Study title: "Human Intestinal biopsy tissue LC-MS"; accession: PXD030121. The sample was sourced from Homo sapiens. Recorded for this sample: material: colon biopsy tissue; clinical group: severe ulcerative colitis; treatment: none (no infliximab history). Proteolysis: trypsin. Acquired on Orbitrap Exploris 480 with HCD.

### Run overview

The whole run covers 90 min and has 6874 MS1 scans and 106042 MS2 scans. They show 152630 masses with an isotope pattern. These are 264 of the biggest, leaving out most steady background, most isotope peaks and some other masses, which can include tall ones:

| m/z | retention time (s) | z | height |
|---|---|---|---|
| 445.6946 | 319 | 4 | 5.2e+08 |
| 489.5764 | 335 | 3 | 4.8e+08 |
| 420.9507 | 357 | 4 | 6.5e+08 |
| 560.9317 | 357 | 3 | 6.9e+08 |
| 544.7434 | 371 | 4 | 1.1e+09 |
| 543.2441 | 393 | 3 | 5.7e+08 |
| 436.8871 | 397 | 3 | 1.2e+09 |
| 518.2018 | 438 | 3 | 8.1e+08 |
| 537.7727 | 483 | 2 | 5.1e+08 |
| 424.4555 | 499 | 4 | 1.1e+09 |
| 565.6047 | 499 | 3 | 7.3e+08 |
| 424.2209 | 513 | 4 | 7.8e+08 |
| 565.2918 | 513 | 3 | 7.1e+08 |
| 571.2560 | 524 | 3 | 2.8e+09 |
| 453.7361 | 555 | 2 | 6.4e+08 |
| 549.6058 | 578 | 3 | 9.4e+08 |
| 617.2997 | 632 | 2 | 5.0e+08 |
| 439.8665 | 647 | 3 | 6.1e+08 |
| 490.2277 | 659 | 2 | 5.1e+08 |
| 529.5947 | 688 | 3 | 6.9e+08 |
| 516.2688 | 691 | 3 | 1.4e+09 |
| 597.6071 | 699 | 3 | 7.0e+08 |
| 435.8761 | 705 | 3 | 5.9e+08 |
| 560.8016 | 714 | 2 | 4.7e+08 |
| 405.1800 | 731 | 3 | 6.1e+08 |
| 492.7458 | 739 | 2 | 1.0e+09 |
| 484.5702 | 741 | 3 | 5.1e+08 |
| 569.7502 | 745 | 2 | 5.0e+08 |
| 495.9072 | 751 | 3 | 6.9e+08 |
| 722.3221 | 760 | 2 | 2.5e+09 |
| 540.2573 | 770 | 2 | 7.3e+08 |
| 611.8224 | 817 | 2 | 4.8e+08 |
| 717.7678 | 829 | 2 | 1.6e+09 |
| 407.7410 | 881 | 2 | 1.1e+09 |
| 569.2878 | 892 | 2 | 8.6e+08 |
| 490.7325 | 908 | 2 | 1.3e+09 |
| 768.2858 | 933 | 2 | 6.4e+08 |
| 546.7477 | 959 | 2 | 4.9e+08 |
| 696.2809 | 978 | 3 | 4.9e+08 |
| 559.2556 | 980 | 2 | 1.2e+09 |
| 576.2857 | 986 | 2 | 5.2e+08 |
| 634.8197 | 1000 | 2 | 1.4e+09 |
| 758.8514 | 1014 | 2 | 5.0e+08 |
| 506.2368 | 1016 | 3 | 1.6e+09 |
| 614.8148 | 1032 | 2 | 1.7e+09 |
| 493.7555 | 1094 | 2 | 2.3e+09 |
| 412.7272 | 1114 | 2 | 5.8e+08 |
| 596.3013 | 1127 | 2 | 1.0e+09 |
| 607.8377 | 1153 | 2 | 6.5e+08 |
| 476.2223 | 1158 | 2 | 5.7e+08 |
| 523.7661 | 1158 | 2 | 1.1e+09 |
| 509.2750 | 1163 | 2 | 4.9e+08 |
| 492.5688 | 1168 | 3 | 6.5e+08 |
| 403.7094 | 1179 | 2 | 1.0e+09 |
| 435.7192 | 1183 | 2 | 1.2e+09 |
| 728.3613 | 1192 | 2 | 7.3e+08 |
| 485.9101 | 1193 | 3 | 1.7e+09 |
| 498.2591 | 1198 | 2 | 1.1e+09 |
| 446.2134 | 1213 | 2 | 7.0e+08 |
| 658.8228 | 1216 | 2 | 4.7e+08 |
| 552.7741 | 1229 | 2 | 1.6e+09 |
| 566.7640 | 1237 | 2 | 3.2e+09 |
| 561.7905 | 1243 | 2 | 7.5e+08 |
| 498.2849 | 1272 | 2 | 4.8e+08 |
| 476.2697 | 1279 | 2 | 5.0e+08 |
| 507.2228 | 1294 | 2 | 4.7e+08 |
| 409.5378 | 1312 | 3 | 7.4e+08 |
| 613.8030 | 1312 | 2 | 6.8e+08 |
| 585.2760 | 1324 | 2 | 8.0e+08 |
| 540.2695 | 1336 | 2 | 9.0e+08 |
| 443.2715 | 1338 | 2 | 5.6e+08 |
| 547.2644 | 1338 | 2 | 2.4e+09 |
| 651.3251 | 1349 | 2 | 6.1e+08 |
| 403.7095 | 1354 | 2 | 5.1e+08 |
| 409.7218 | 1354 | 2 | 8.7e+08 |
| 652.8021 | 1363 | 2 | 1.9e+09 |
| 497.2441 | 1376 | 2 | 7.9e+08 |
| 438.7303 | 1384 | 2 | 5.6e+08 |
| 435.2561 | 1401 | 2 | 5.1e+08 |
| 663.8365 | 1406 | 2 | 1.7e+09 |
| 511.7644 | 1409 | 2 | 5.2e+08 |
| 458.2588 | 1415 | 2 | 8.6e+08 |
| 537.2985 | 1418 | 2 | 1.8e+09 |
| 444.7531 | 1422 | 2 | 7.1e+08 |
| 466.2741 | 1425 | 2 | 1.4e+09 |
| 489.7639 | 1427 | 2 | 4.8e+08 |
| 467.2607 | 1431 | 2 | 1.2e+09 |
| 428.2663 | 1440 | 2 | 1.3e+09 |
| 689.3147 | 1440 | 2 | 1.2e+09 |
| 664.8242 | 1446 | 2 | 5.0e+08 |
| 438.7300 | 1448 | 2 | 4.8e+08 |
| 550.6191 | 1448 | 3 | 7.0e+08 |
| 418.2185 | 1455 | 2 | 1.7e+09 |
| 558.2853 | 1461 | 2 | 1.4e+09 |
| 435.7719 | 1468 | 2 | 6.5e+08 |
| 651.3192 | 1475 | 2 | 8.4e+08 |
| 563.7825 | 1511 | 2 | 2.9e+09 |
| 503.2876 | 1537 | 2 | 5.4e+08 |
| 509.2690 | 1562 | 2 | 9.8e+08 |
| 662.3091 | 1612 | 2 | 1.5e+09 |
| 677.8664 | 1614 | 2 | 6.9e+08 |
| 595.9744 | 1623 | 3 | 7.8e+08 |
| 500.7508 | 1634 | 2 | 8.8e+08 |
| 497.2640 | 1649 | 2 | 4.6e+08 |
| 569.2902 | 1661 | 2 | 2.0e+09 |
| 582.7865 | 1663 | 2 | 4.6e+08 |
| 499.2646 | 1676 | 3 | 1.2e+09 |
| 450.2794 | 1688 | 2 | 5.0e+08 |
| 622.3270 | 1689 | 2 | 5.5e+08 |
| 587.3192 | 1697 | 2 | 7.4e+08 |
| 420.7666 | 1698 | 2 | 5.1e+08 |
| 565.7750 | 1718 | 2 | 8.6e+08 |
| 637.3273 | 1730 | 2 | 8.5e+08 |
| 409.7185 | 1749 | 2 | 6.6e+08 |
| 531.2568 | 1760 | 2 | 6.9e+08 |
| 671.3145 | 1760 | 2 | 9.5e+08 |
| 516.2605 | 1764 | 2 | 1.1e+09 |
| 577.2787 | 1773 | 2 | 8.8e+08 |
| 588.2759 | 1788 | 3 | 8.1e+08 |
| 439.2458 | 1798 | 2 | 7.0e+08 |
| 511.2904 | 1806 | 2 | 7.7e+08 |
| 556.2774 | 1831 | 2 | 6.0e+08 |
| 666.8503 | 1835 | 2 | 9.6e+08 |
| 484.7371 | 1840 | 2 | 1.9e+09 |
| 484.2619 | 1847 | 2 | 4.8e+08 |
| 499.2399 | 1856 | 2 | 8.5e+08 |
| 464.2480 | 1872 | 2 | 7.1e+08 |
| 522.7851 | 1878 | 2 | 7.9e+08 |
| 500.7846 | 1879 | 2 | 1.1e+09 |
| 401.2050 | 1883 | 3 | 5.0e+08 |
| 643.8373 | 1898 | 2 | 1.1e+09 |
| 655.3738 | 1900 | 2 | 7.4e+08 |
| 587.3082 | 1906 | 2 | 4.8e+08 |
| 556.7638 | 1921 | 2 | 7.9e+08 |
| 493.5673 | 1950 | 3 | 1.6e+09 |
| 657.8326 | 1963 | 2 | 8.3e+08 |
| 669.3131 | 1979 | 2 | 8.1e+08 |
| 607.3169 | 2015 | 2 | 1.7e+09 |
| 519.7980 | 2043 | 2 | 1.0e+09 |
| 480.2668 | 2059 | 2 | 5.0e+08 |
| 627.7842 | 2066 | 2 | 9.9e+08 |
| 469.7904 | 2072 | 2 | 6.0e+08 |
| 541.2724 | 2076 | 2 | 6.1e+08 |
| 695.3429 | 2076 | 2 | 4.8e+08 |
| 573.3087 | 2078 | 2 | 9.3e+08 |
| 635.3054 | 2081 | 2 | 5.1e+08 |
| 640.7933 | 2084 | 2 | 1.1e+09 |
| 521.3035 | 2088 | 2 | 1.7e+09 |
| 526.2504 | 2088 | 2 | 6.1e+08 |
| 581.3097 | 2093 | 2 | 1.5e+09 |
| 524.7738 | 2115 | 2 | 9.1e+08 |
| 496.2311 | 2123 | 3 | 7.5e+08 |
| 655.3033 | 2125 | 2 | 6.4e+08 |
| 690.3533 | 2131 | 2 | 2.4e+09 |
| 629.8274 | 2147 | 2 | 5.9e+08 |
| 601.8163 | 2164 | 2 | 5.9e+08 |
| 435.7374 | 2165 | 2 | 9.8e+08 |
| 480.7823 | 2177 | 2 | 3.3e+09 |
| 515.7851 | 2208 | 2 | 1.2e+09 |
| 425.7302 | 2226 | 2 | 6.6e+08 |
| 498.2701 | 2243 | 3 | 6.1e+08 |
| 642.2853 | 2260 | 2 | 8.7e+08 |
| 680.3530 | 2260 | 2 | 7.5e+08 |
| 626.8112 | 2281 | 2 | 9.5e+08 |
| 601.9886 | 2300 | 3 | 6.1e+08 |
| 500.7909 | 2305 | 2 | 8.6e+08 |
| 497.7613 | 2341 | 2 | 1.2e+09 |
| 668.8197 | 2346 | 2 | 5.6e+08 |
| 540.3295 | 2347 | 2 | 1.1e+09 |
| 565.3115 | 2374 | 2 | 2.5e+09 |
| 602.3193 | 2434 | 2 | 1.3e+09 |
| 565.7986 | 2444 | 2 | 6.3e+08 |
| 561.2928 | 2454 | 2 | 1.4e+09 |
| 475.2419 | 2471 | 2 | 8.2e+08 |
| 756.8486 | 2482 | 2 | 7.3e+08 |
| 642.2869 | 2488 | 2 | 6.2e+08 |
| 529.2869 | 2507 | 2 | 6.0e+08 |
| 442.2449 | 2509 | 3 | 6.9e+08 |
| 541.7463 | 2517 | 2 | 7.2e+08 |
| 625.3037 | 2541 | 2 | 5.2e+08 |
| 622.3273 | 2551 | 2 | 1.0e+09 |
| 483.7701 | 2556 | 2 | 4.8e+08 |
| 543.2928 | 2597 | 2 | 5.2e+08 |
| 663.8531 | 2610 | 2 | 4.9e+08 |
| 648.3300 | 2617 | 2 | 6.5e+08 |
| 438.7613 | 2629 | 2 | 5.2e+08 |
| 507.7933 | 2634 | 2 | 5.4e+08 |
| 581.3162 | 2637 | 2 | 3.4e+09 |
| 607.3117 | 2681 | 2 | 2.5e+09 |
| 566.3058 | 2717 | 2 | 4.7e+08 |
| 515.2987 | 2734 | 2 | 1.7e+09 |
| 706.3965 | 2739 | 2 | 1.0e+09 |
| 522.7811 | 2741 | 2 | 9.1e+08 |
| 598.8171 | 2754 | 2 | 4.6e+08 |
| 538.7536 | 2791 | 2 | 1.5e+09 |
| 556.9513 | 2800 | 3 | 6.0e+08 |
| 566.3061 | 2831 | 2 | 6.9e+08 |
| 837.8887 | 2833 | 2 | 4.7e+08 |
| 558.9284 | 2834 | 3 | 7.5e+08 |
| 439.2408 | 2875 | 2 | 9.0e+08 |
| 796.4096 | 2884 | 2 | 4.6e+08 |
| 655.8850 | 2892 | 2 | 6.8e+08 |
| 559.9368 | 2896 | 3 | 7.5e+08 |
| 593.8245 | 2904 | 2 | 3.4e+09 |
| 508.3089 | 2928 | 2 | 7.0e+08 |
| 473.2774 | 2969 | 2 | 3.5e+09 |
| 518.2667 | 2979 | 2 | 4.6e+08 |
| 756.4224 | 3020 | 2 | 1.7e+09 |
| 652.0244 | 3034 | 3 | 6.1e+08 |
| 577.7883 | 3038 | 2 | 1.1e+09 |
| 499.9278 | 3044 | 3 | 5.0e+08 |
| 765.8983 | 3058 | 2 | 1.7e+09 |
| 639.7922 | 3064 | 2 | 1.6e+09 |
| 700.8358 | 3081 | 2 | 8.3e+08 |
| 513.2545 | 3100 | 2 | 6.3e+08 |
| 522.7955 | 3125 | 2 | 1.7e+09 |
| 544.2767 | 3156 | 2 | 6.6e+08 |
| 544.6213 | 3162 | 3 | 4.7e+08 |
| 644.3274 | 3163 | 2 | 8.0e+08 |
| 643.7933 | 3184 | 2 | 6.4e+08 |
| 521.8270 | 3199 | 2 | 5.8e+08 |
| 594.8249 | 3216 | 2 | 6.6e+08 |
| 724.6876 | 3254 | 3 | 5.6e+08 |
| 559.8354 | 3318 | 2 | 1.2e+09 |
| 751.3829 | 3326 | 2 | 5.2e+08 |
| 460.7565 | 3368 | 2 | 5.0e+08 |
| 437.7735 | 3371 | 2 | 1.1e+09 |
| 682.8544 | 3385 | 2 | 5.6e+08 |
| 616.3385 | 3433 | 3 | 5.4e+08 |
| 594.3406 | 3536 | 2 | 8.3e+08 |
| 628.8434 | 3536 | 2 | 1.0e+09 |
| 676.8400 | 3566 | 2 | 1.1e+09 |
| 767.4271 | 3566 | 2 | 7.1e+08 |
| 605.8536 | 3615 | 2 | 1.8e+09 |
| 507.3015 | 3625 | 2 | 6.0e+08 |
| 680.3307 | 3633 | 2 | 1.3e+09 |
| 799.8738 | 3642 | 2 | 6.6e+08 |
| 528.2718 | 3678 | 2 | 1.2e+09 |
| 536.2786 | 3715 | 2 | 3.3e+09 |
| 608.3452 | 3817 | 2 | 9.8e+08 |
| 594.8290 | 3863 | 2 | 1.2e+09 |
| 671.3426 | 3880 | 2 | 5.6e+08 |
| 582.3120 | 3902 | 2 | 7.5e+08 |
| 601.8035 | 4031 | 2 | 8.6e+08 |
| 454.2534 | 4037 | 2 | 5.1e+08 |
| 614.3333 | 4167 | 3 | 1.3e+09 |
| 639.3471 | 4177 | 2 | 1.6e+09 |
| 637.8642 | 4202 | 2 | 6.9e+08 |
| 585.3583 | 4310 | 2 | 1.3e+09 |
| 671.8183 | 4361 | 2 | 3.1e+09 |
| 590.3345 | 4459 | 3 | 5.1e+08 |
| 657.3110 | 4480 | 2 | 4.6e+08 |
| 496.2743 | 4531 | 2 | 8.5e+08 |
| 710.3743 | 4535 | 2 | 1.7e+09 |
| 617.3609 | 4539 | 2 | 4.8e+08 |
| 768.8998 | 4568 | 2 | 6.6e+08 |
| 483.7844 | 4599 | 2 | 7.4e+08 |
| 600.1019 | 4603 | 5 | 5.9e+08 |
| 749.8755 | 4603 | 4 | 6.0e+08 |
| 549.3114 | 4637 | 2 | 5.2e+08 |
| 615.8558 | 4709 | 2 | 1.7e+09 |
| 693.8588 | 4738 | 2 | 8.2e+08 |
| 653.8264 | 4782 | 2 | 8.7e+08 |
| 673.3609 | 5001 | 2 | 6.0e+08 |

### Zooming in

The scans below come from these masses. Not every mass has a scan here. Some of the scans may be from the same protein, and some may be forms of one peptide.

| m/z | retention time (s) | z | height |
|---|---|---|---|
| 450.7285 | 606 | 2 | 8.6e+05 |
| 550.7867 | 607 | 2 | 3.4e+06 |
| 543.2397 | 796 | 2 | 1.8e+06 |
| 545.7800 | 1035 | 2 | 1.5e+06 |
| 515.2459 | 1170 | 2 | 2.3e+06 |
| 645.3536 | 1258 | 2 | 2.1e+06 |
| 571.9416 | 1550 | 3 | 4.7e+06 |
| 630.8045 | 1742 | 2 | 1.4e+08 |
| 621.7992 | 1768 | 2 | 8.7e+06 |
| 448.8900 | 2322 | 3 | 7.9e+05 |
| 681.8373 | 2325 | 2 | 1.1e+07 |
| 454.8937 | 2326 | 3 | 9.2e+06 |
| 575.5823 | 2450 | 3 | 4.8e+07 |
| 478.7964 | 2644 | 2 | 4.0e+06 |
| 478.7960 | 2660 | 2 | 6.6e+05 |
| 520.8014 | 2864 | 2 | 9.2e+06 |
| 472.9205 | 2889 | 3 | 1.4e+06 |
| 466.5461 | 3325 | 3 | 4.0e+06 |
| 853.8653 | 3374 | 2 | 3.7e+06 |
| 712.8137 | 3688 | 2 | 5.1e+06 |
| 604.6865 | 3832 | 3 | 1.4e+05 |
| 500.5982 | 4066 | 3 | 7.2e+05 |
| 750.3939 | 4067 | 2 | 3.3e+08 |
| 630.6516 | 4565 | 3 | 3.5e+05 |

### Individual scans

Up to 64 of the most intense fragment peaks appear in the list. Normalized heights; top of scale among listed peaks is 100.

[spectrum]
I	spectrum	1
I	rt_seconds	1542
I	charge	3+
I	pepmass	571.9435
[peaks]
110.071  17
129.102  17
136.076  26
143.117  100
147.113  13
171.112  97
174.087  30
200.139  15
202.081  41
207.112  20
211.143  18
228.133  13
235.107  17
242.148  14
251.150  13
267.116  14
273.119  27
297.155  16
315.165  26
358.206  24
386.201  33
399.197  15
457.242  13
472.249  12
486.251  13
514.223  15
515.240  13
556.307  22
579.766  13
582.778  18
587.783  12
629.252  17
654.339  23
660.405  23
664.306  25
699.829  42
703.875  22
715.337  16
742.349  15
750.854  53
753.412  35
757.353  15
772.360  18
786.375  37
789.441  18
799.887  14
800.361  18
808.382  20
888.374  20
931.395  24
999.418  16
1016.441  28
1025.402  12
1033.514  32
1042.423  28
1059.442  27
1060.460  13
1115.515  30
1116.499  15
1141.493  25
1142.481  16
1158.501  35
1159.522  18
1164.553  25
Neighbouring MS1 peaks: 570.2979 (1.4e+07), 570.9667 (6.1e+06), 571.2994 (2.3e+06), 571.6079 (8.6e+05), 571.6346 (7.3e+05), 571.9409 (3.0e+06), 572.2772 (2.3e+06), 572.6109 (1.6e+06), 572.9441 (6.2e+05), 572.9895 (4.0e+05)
Ranking:
1. VAASNIVQMK[Carbamyl]DDHDK 85%
Matched peaks: a2 143.12, b2 171.11, y9 1158.50, int. ASNI 386.20, y8-NH3 1042.42, y8 1059.44, int. ASN 273.12, int. SNI 315.17, y9-NH3 1141.49, y7 931.40, b6 556.31, y6 800.36, y13^2 772.36, y5 629.25, y1-H2O 129.10, Imm-H 110.07, int. SNI-H2O 297.16, y4 514.22, y3 399.20, b3 242.15, y9^2 579.77, y13^3 515.24, y1 147.11

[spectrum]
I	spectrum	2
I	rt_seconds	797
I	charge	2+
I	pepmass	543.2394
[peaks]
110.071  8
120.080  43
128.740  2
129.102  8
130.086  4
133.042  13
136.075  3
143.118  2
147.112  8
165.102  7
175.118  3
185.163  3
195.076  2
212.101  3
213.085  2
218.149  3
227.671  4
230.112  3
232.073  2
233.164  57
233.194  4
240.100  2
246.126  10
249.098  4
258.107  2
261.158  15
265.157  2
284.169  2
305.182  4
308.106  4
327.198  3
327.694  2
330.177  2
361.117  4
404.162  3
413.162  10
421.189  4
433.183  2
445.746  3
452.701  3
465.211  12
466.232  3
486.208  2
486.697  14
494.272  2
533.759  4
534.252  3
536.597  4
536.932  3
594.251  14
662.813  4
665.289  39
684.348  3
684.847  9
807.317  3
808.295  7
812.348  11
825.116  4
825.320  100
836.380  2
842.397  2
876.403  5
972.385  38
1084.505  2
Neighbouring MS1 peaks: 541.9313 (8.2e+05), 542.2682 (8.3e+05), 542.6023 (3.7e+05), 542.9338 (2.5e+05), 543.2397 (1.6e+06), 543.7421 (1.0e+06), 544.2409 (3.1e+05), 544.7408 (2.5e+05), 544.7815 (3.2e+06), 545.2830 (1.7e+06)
Ranking:
1. IFC[Carbamidomethyl]AEC[Carbamidomethyl]SAK 99%
Matched peaks: y7 825.32, a2 233.16, Imm-F 120.08, y6 665.29, y8 972.39, b2 261.16, y8^2 486.70, y5 594.25, Imm-C(cam) 133.04, y4 465.21, y7^2 413.16, y1-H2O 129.10, y1 147.11, y7-NH3 808.30, int. FC[Carbamidomethyl] 308.11, b3 421.19, int. C[Carbamidomethyl]AE 361.12, y1-NH3 130.09, y3 305.18, y7-H2O^2 404.16, y7-H2O 807.32, y2 218.15, int. C[Carbamidomethyl]A 232.07

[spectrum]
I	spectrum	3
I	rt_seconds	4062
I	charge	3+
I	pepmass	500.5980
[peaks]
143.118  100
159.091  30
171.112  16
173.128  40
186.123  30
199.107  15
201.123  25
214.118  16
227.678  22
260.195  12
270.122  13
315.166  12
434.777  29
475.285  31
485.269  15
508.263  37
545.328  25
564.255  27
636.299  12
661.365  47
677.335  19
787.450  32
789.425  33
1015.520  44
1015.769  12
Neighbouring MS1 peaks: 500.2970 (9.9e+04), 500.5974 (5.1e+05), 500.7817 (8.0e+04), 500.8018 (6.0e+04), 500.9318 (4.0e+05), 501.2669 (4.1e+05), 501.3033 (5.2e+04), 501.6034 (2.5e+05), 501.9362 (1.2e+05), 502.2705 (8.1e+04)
Ranking:
1. GISLNPEQWSQLK 99%
Matched peaks: a2 143.12, y5 661.37, y8 1015.52, int. IS-CO 173.13, y8^2 508.26, y6 789.43, y4 475.29, Imm-W 159.09, int. IS 201.12, b2 171.11, b5 485.27, y2 260.20, int. SLN 315.17

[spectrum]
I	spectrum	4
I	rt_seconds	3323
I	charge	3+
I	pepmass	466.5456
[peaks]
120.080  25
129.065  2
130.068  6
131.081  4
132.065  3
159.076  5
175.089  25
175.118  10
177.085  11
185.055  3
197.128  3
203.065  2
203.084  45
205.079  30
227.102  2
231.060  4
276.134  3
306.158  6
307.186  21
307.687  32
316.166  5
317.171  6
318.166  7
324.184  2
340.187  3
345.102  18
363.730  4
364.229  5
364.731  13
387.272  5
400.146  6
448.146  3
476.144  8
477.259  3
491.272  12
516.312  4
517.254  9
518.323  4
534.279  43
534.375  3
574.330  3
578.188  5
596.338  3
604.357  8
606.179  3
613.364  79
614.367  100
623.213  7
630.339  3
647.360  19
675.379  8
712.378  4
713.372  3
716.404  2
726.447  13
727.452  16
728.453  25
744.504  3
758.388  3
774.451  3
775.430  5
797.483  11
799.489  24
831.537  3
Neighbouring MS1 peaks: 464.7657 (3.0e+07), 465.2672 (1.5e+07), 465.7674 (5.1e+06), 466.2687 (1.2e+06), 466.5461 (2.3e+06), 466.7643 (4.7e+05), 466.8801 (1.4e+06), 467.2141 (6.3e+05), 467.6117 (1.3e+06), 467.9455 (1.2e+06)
Ranking:
1. DDNMFQIGK[Carbamyl]MR 90%
Matched peaks: y4 534.28, Imm-F 120.08, y5 647.36, b3 345.10, y1 175.12, y4-NH3 517.25, b4 476.14, b5 623.21, y2 306.16, y6 775.43, b2 231.06, a4 448.15, y6-NH3 758.39, y3 477.26, y5-NH3 630.34, b5-NH3 606.18, a2 203.07, y5^2 324.18

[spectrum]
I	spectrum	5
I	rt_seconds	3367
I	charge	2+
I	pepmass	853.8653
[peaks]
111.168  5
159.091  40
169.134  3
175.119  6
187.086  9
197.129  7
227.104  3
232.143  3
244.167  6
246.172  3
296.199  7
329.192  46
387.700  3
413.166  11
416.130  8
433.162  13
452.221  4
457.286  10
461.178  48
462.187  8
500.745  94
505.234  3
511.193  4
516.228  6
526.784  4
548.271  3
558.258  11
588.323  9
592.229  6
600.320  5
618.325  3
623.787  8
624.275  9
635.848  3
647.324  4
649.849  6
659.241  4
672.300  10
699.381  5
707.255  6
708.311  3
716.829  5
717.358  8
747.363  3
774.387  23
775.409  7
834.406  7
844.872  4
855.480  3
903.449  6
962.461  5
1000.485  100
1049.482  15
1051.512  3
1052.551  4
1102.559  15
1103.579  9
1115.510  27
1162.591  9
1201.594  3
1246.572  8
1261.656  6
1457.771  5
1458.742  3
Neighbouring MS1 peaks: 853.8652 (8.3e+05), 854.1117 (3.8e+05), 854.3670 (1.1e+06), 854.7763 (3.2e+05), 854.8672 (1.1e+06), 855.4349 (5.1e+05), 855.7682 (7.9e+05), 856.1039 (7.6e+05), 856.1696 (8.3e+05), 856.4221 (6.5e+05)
Ranking:
1. [Glu->pyro-Glu]-EYWMDPEGEMKPGR 75%
Matched peaks: y9 1000.49, y9^2 500.75, b3 461.18, y3 329.19, Imm-W 159.09, y10 1115.51, y7 774.39, int. PEGE 413.17, y10^2 558.26, y4 457.29, int. PEGEMK 672.30, y5 588.32, y11^2 623.79, y11 1246.57, y6 717.36, y8 903.45, y1 175.12, b4 592.23, b5 707.26, y12^2 716.83, prec-H2O^2 844.87, y8^2 452.22, int. PE 227.10, y12-NH3^2 708.31, y7^2 387.70, y2 232.14

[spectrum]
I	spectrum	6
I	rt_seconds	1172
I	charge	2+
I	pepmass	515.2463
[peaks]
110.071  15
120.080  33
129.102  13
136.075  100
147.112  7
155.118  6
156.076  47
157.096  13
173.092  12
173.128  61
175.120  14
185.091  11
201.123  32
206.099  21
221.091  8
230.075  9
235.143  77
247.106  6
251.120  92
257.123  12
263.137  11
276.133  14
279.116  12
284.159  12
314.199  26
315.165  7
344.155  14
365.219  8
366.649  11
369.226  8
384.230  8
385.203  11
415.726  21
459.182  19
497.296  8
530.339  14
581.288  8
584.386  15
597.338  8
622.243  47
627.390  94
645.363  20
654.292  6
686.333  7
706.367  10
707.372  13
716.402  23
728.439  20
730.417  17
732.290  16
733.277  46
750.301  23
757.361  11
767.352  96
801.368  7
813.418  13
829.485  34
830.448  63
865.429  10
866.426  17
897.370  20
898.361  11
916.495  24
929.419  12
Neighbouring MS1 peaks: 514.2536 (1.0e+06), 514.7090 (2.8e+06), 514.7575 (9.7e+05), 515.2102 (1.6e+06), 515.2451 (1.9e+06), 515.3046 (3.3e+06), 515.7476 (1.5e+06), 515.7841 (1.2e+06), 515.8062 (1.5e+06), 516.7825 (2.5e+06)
Ranking:
1. YVGETDFAK 99%
Matched peaks: Imm-Y 136.08, y7 767.35, a2 235.14, Imm-F 120.08, y2-NH3 201.12, y8 866.43, y1-H2O 129.10, b2 263.14, y3 365.22, y5 581.29, y1 147.11

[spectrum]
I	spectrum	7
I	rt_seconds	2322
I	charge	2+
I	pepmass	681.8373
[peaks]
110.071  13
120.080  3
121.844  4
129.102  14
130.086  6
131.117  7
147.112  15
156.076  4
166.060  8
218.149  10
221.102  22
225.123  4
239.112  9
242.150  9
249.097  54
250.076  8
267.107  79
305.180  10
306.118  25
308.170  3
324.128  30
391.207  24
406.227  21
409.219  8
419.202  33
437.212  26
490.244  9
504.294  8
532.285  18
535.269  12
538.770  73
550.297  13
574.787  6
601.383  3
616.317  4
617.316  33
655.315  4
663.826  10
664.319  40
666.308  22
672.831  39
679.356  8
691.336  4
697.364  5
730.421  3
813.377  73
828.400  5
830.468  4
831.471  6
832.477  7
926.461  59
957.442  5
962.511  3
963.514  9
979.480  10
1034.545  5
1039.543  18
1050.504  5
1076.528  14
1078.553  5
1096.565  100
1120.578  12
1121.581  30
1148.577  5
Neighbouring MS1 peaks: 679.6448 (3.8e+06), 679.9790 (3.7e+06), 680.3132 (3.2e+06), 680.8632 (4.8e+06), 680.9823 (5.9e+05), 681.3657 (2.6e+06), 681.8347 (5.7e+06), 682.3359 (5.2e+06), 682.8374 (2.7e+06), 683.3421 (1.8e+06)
Ranking:
1. EHGLIFMETSAK 99%
Matched peaks: y10 1096.57, b2 267.11, y7 813.38, y8 926.46, b2-H2O 249.10, prec-H2O^2 672.83, b4-H2O 419.20, y11^2 617.32, b3 324.13, b4 437.21, b3-H2O 306.12, y6 666.31, y4 406.23, b5-H2O 532.29, y9 1039.54, y1 147.11, y1-H2O 129.10, b5 550.30, Imm-H 110.07, y5 535.27, y3 305.18, y2 218.15, a2 239.11, a4 409.22, b6-H2O 679.36, y1-NH3 130.09, b6 697.36, b7 828.40, b8 957.44, y10-H2O 1078.55, Imm-F 120.08, int. HGL 308.17

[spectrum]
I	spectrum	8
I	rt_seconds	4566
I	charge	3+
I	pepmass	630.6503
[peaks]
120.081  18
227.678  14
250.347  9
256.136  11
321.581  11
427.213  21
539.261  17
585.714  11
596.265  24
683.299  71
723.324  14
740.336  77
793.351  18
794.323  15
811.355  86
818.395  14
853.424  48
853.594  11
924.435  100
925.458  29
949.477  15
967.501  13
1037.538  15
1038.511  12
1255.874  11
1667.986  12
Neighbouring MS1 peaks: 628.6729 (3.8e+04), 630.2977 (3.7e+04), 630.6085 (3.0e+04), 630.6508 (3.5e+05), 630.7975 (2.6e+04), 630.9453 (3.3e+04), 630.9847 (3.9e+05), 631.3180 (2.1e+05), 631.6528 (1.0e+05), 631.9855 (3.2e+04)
Ranking:
1. PAC[Carbamidomethyl]PLSNLLLQSYEER 90%
Matched peaks: y7 924.44, y6 811.36, b7 740.34, y5 683.30, b8 853.42, y4 596.27, y6-H2O 793.35, b5 539.26, y6-NH3 794.32, b9-NH3 949.48, y8 1037.54, b7-NH3 723.32

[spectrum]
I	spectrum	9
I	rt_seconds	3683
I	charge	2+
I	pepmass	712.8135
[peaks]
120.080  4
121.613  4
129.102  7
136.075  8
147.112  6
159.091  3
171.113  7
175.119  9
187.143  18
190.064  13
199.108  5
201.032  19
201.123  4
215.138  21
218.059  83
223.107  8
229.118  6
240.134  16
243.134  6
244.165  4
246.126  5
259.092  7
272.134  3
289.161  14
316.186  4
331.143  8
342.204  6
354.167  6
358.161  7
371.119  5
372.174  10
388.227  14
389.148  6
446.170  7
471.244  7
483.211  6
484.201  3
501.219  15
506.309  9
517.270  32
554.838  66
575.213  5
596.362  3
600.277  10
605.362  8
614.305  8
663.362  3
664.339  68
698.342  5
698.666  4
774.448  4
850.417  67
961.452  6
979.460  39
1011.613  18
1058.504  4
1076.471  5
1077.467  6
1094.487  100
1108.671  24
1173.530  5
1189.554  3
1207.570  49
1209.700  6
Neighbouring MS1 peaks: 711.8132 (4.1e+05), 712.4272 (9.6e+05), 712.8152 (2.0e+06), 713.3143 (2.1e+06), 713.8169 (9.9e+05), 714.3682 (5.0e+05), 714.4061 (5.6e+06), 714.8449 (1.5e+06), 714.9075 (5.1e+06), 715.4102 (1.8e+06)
Ranking:
1. GC[Carbamidomethyl]IDEWFEVNR 99%
Matched peaks: y8 1094.49, b2 218.06, y5 664.34, y6 850.42, y9 1207.57, y7 979.46, y4 517.27, y3 388.23, y2 289.16, a2 190.06, y1 175.12, b3 331.14, b4 446.17, int. IDE 358.16, int. ID 229.12, y8-NH3 1077.47, y7-H2O 961.45, int. C[Carbamidomethyl]ID 389.15, b5 575.21, y8-H2O 1076.47, Imm-F 120.08, int. ID-CO 201.12, Imm-W 159.09, y9-H2O 1189.55, y2-NH3 272.13

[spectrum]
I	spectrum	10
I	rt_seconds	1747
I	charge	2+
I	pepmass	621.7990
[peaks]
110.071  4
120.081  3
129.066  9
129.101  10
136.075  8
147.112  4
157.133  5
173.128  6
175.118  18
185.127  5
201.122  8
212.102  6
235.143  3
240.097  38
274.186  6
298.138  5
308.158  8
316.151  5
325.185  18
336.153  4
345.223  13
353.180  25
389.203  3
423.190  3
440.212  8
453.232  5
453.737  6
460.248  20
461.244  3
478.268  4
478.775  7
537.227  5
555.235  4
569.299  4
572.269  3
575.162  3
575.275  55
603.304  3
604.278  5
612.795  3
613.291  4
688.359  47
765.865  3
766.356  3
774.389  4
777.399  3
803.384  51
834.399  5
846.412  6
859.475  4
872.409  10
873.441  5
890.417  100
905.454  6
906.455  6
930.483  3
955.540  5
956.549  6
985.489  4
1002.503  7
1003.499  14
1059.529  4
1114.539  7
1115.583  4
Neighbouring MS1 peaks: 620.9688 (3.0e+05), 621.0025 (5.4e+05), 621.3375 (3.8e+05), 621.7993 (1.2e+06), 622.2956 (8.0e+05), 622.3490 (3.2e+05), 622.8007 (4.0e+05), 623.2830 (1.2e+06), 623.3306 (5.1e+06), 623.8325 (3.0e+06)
Ranking:
1. [Glu->pyro-Glu]-EQISDIDDAVR 75%
Matched peaks: y8 890.42, y5 575.28, y7 803.38, y6 688.36, b2 240.10, b3 353.18, y4 460.25, a3 325.19, y1 175.12, y9 1003.50, y3 345.22, y8-H2O 872.41, b4 440.21, int. IS 201.12, y10-NH3 1114.54, a2 212.10, y2 274.19, int. IS-CO 173.13, int. ISD 316.15, b5-H2O 537.23, int. ISD-H2O 298.14, b3-NH3 336.15, y9-H2O 985.49, prec-NH3^2 613.29, b5 555.24, prec-H2O^2 612.80

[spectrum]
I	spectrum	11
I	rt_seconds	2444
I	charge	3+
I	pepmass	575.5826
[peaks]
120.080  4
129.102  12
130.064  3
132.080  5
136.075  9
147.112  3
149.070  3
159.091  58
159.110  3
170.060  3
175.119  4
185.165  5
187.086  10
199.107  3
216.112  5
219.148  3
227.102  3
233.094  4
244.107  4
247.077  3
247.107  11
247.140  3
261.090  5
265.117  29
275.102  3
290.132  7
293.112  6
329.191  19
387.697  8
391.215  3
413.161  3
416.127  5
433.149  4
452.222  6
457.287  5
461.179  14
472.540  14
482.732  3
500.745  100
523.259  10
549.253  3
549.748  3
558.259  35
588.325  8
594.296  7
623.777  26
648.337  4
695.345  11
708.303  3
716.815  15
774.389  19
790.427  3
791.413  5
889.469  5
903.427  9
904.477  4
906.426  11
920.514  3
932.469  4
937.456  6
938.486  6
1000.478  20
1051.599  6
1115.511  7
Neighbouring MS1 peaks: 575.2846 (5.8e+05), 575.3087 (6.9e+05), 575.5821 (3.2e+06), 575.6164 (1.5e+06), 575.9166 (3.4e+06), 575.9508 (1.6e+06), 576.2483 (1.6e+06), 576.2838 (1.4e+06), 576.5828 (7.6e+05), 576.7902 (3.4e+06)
Ranking:
1. EYWMDPEGEMKPGR 99%
Matched peaks: y9^2 500.75, Imm-W 159.09, y10^2 558.26, a2 265.12, y11^2 623.78, y9 1000.48, y3 329.19, y7 774.39, y12^2 716.82, b3-H2O 461.18, Imm-Y 136.08, y8 903.43, y5 588.33, y7^2 387.70, y10 1115.51, y8^2 452.22, b2 293.11, int. EM 261.09, y4 457.29, int. EM-CO 233.09, int. WMD 433.15, y1 175.12, int. PE 227.10, b2-H2O 275.10, y10-NH3^2 549.75, int. PE-CO 199.11, y12-NH3^2 708.30, y10-H2O^2 549.25, int. PEGE 413.16

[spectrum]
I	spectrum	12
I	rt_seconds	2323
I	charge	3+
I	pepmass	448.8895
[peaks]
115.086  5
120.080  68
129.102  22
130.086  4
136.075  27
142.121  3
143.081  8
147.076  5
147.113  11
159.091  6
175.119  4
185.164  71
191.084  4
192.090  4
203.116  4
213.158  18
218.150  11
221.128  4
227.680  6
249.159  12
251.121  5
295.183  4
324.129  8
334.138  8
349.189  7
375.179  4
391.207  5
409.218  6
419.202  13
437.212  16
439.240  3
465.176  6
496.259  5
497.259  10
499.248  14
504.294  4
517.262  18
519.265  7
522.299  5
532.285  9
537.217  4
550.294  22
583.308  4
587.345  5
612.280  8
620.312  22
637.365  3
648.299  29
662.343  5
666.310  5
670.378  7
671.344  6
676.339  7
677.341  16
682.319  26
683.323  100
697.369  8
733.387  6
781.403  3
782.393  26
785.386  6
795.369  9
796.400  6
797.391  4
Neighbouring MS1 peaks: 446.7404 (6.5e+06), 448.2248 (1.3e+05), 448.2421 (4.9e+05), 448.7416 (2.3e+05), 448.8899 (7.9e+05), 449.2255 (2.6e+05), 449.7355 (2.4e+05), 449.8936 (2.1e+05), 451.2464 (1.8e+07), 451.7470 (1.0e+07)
Ranking:
1. EHGLIFMET[Dehydrated]SAK 40%
2. EHGLIFMETS[Dehydrated]AK 25%
3. EHGLIFME[Dehydrated]TSAK 20%
Matched peaks (first sequence): Imm-F 120.08, y6 648.30, b5 550.29, y1-H2O 129.10, y5 517.26, b4 437.21, y5-H2O 499.25, b4-H2O 419.20, y1 147.11, y2 218.15, y7 795.37, b5-H2O 532.29, b3 324.13, b6 697.37, b6^2 349.19, a4 409.22, a5 522.30, y1-NH3 130.09

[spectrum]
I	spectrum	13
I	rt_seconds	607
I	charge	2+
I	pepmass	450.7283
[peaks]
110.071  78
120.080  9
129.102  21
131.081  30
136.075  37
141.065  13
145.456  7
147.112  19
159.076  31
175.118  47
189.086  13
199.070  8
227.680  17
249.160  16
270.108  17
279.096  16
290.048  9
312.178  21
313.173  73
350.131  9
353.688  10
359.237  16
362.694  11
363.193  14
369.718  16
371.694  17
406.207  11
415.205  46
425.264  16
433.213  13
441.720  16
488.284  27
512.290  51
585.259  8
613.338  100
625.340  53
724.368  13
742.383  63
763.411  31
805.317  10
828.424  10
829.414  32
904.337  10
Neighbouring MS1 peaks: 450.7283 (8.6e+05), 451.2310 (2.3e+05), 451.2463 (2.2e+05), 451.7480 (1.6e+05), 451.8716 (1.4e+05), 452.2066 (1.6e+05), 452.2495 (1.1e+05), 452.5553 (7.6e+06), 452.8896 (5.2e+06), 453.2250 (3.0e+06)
Ranking:
1. ASETSLHR 99%
Matched peaks: y5 613.34, Imm-H 110.07, y6 742.38, y4 512.29, y1 175.12, y7^2 415.21, y7 829.41, b2 159.08, a2 131.08, y2 312.18, b3-H2O 270.11, y6^2 371.69, y3 425.26, prec-H2O^2 441.72, y6-H2O 724.37, b2-H2O 141.07, int. TS 189.09, y6-H2O^2 362.69, y7-H2O^2 406.21

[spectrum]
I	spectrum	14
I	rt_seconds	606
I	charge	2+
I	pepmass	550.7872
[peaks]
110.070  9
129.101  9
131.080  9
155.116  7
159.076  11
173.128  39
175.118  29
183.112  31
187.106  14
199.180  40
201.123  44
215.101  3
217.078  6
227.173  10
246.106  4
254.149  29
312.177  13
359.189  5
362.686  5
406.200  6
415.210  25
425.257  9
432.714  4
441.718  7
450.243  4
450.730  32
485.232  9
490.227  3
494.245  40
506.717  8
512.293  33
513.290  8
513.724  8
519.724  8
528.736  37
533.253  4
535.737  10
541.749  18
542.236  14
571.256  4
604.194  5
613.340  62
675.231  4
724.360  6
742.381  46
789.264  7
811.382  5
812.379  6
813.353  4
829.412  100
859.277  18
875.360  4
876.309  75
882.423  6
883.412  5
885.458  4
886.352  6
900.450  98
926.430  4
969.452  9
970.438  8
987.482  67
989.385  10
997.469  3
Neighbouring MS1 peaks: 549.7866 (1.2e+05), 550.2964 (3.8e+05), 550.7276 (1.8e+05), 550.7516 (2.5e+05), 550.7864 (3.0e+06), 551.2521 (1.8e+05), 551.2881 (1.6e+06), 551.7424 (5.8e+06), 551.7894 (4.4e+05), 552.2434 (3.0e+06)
Relative to scan 13, this peptide measures about 200.12 Da heavier. The two peak together, so the shorter may have broken off the longer in the ion source. Shared peaks include that scan's y1, y2, y3, y4, y5, y6, y7 and y7^2. Shifted by that mass: that scan's b2 to 359.19 (b4 here).
Ranking:
1. LSASETSLHR 99%
Matched peaks: y7 829.41, y8 900.45, y9 987.48, y5 613.34, y6 742.38, b2 201.12, y9^2 494.25, a2 173.13, y4 512.29, y8^2 450.73, b2-H2O 183.11, b3-H2O 254.15, y1 175.12, y7^2 415.21, y2 312.18, int. SA 159.08, int. SA-CO 131.08, y3 425.26, Imm-H 110.07, y7-H2O^2 406.20, y7-NH3 812.38, y6-H2O^2 362.69, b4 359.19, int. SAS 246.11

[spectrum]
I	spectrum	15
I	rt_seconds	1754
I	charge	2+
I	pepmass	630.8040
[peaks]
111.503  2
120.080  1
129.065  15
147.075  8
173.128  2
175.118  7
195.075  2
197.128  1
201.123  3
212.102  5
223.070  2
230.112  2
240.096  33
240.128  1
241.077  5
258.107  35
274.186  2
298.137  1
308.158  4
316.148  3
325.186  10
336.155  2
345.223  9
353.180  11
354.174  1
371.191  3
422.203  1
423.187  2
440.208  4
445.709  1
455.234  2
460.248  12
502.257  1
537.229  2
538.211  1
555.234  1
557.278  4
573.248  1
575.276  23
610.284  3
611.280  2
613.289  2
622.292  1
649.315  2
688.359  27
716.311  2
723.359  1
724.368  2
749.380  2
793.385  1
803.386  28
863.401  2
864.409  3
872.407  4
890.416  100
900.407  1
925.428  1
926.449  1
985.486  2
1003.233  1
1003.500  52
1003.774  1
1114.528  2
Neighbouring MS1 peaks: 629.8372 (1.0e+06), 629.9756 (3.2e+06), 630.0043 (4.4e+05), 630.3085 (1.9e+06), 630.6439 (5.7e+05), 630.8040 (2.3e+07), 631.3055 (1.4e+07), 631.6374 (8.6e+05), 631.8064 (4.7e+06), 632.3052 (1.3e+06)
Ranking:
1. EQISDIDDAVR 99%
Matched peaks: y8 890.42, y9 1003.50, b2 258.11, b2-H2O 240.10, y7 803.39, y6 688.36, y5 575.28, y4 460.25, b3-H2O 353.18, y3 345.22, y1 175.12, b4-H2O 440.21, y8-H2O 872.41, y10-H2O^2 557.28, int. IS 201.12, int. ISD 316.15, b3 371.19, y2 274.19, a2 230.11, y10-NH3 1114.53, int. IS-CO 173.13, y9-H2O 985.49, int. ISD-H2O 298.14, b5 573.25, y9^2 502.26, b5-H2O 555.23, y8^2 445.71, prec-NH3^2 622.29
Likely interfering peptide: HELTEISNVDVETQSGK (3+, m/z 629.31): b5 610.28, y6 649.32, b6 723.36, y8 863.40

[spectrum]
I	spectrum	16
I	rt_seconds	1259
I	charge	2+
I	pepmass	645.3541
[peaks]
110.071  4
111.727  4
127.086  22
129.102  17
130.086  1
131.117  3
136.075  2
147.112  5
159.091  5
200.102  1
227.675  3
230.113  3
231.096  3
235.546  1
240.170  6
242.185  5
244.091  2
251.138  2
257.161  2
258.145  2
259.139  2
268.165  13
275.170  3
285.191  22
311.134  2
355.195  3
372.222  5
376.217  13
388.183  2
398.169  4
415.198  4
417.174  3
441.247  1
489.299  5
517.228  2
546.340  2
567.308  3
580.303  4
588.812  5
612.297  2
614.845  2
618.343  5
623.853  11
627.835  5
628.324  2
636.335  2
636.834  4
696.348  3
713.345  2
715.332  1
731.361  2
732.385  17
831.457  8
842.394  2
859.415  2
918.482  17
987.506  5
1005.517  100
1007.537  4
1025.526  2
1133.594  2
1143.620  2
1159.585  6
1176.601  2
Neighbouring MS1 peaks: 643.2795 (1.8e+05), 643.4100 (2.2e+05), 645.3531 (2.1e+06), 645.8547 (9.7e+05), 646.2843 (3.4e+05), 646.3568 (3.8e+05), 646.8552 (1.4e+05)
Ranking:
1. LK[Carbamyl]SSVNELTQK 90%
Matched peaks: y9 1005.52, b2 285.19, y8 918.48, y6 732.39, y1-H2O 129.10, b2-NH3 268.17, y3 376.22, y7 831.46, y10-NH3 1159.59, y4 489.30, y9-H2O 987.51, y5 618.34, y1 147.11, y10^2 588.81, b3 372.22, y10-NH3^2 580.30, y2 275.17, b3-NH3 355.20, int. TQ 230.11, y2-H2O 257.16, int. K[Carbamyl]S 259.14, y2-NH3 258.15, int. NE 244.09, int. SSVN 388.18, b4-H2O 441.25, y1-NH3 130.09

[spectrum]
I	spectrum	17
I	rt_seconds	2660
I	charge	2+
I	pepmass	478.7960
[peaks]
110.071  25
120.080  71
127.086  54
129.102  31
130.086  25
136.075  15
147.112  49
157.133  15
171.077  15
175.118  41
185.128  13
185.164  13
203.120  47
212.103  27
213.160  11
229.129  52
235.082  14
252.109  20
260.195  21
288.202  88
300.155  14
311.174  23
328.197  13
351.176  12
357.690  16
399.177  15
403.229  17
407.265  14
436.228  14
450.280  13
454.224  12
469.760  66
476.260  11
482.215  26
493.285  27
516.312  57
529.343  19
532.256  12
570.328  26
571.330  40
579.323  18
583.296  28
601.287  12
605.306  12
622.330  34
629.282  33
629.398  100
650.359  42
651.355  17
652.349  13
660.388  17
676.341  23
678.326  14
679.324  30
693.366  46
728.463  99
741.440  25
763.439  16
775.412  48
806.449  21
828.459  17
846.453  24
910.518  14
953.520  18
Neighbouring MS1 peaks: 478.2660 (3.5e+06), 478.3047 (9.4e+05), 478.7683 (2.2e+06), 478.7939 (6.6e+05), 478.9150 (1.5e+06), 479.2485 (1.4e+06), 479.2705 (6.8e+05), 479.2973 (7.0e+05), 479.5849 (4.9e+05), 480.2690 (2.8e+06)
Ranking:
1. GK[Carbamyl]VLIDIR 85%
2. [Carbamyl]-GKVLIDIR 5%
Matched peaks (first sequence): y5 629.40, y6 728.46, y2 288.20, y4 516.31, b2 229.13, y1 175.12, b2-NH3 212.10, b3-NH3 311.17, y3 403.23, b3 328.20

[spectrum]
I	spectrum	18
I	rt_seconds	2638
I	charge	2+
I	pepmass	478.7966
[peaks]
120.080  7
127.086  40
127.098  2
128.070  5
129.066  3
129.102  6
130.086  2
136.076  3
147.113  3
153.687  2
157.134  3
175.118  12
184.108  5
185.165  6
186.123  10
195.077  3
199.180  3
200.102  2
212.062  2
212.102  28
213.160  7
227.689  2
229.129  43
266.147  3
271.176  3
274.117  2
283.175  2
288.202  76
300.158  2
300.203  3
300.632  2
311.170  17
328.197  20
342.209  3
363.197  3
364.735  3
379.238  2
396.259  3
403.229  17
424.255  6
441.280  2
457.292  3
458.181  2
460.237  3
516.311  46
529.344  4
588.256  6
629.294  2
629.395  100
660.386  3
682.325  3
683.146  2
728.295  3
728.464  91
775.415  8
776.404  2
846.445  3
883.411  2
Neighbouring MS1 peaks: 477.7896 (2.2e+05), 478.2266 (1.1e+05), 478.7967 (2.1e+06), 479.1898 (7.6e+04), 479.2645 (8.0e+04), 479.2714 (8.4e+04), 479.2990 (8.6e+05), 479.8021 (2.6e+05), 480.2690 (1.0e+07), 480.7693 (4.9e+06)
The same precursor as scan 17 and at about the same time. The peaks in common include scan 17's b2, b3, y1, y2, y3, y4, y5 and y6.
Ranking:
1. GK[Carbamyl]VLIDIR 90%
Matched peaks: y5 629.40, y6 728.46, y2 288.20, y4 516.31, b2 229.13, b2-NH3 212.10, b3 328.20, y3 403.23, b3-NH3 311.17, y1 175.12, int. VL 213.16, int. VL-CO 185.17, b4-NH3 424.26, a3 300.20, y6^2 364.74, y2-NH3 271.18, b4 441.28

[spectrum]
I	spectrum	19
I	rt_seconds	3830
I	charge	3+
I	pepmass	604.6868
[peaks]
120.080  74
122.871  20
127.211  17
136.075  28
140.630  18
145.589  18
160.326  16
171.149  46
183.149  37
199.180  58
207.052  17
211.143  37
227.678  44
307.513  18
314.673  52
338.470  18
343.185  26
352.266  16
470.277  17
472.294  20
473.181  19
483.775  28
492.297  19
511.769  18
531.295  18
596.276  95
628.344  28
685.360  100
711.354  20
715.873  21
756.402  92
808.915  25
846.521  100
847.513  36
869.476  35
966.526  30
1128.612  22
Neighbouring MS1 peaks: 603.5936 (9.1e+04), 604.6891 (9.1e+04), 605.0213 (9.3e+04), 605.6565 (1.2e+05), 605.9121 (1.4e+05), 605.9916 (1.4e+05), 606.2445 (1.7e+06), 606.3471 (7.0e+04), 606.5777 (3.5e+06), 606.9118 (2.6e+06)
Ranking:
1. LAHGLLLGAPLAGPGVEAR 90%
Matched peaks: y7 685.36, b9 846.52, y8 756.40, y6^2 314.67, int. PL 211.14, int. PL-CO 183.15, y9 869.48, y10 966.53, y6 628.34, y10^2 483.78, y7^2 343.19, b10^2 472.29, b5 492.30, y5 531.30

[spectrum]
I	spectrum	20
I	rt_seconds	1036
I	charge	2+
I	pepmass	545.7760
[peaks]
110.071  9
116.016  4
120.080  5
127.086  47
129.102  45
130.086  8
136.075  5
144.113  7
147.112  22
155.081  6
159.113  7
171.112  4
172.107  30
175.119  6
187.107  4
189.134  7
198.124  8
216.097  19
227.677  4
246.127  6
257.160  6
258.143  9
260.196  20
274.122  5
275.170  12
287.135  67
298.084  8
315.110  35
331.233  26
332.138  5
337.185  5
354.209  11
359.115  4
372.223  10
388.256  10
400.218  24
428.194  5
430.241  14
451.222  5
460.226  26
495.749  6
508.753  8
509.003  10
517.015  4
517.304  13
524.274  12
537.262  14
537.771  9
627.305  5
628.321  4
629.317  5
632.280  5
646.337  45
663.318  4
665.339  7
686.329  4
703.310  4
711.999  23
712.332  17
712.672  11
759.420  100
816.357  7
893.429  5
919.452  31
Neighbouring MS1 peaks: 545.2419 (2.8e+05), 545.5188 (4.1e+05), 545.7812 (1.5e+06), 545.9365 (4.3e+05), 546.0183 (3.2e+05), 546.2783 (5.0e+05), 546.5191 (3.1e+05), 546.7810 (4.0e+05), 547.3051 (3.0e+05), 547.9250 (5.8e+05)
Ranking:
1. K[Carbamyl]C[Carbamidomethyl]LEELQK 80%
2. [Carbamyl]-KC[Carbamidomethyl]LEELQK 10%
Matched peaks (first sequence): y6 759.42, y5 646.34, y1-H2O 129.10, b2-NH3 315.11, y7 919.45, y7^2 460.23, y1 147.11, prec-NH3^2 537.26, y4 517.30, y2 275.17, y3 388.26, y2-NH3 258.14, y1-NH3 130.09, a1 144.11, y2-H2O 257.16, y5-NH3 629.32, y7-H2O^2 451.22, b2 332.14, b3-NH3 428.19, b5 703.31, y5-H2O 628.32

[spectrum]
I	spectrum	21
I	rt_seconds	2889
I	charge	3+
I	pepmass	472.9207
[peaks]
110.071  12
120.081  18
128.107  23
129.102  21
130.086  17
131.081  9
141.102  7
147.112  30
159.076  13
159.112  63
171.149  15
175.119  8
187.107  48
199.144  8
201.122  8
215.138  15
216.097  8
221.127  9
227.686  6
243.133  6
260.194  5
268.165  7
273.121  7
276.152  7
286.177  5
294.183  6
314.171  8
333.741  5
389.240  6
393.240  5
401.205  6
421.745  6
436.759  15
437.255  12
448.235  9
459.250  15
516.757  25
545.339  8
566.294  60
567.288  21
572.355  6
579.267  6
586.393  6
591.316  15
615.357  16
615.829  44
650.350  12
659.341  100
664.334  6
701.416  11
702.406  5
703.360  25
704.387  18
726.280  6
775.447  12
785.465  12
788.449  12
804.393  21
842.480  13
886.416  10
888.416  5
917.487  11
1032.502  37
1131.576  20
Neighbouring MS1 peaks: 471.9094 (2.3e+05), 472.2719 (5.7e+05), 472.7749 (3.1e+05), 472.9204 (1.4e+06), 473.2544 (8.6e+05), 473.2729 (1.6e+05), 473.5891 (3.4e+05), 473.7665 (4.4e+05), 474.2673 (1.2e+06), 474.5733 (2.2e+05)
Ranking:
1. VSVVEDGGLSWLR 40%
Matched peaks: y12^2 659.34, a2 159.11, y10^2 566.29, b2 187.11, y11^2 615.83, y9 1032.50, y9^2 516.76, y10 1131.58, int. VV-CO 171.15, y7 788.45, int. VV 199.14, int. LS 201.12, y1 175.12, b3-H2O 268.17, b3 286.18

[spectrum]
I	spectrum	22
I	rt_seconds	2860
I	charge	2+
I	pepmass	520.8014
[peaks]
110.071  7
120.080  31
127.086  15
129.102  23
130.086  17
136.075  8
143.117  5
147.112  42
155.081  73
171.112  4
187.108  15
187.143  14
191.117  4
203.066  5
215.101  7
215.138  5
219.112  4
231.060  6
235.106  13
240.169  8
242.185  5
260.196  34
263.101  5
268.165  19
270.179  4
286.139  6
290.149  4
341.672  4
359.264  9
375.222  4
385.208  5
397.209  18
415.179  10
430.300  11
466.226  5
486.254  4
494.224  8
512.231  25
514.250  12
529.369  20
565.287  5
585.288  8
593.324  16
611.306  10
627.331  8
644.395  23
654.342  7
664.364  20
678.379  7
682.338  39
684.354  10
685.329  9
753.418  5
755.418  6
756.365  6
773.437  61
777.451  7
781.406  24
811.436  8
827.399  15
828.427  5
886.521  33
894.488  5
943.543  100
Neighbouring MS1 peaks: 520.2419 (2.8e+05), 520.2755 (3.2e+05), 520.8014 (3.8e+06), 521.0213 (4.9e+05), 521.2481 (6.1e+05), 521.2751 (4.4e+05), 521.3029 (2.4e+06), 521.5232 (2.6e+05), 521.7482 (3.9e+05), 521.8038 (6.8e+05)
Ranking:
1. PGIEDVAVLK 99%
Matched peaks: y9 943.54, b2 155.08, y7 773.44, y1 147.11, b7 682.34, y2 260.20, y8 886.52, b5 512.23, b8 781.41, y1-H2O 129.10, y6 644.40, y5 529.37, b3 268.17, b4 397.21, y1-NH3 130.09, int. DV-CO 187.11, a2 127.09, y4 430.30, b6 611.31, int. GIED 415.18, y3 359.26, a3 240.17, b5-H2O 494.22, int. DV 215.10, a7 654.34, int. DVA 286.14, b9 894.49, int. DVAV 385.21, y2-H2O 242.19, int. GI-CO 143.12, int. VAV 270.18, int. GI 171.11

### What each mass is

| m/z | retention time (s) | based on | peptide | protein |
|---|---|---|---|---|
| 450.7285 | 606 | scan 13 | ASETSLHR | EEA1 |
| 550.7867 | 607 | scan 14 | LSASETSLHR | EEA1 |
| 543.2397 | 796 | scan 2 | IFC[Carbamidomethyl]AEC[Carbamidomethyl]SAK | EEA1 |
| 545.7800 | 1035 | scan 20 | K[Carbamyl]C[Carbamidomethyl]LEELQK (site uncertain) | PSMB2 |
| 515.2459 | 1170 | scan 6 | YVGETDFAK | CLIP2 |
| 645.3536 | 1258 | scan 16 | LK[Carbamyl]SSVNELTQK | EEA1 |
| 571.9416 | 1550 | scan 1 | VAASNIVQMK[Carbamyl]DDHDK | PSMB2 |
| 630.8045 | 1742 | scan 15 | EQISDIDDAVR | SUB1 |
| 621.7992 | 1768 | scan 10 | [Glu->pyro-Glu]-EQISDIDDAVR (uncertain) | SUB1, if the peptide is right |
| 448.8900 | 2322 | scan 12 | EHGLIFMET[Dehydrated]SAK (site uncertain) | RAB2A (or a close relative) |
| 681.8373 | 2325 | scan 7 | EHGLIFMETSAK | RAB2A (or a close relative) |
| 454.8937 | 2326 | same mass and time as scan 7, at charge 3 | EHGLIFMETSAK | RAB2A (or a close relative) |
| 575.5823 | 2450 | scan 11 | EYWMDPEGEMKPGR | SUB1 |
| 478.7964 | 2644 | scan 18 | GK[Carbamyl]VLIDIR | SUB1 |
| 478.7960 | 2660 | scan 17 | GK[Carbamyl]VLIDIR (site uncertain) | SUB1 |
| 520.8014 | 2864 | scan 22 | PGIEDVAVLK | EEA1 |
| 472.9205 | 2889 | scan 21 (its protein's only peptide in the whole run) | VSVVEDGGLSWLR (only a guess) | CWF19L2, if the peptide is right (rests on one peptide) |
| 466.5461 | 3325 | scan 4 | DDNMFQIGK[Carbamyl]MR | SUB1 |
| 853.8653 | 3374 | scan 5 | [Glu->pyro-Glu]-EYWMDPEGEMKPGR (uncertain) | SUB1, if the peptide is right |
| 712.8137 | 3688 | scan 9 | GC[Carbamidomethyl]IDEWFEVNR | ZNRF2 |
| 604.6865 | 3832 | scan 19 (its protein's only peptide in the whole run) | LAHGLLLGAPLAGPGVEAR | ZFPM1 (rests on one peptide) |
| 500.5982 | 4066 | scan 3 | GISLNPEQWSQLK | SUB1 |
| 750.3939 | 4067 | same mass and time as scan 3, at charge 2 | GISLNPEQWSQLK | SUB1 |
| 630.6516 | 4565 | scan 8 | PAC[Carbamidomethyl]PLSNLLLQSYEER | CCDC97 |

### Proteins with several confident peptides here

- Scans 1 and 20: 2 peptides of Proteasome subunit beta type-2 (PSMB2, P49721). These scans cover residues 20-34 and 162-169 of its 201 residues.
- Scans 2, 13, 14, 16 and 22: 5 peptides of Early endosome antigen 1 (EEA1, Q15075). These scans cover residues 218-227, 293-303, 353-362 and 1380-1388 of its 1411 residues.
- Scans 3, 4, 11, 15, 17 and 18: 5 peptides of Activated RNA polymerase II transcriptional coactivator p15 (SUB1, P53999). These scans cover residues 60-70, 79-100 and 102-125 of its 127 residues. Scans 5 and 10 may belong here too.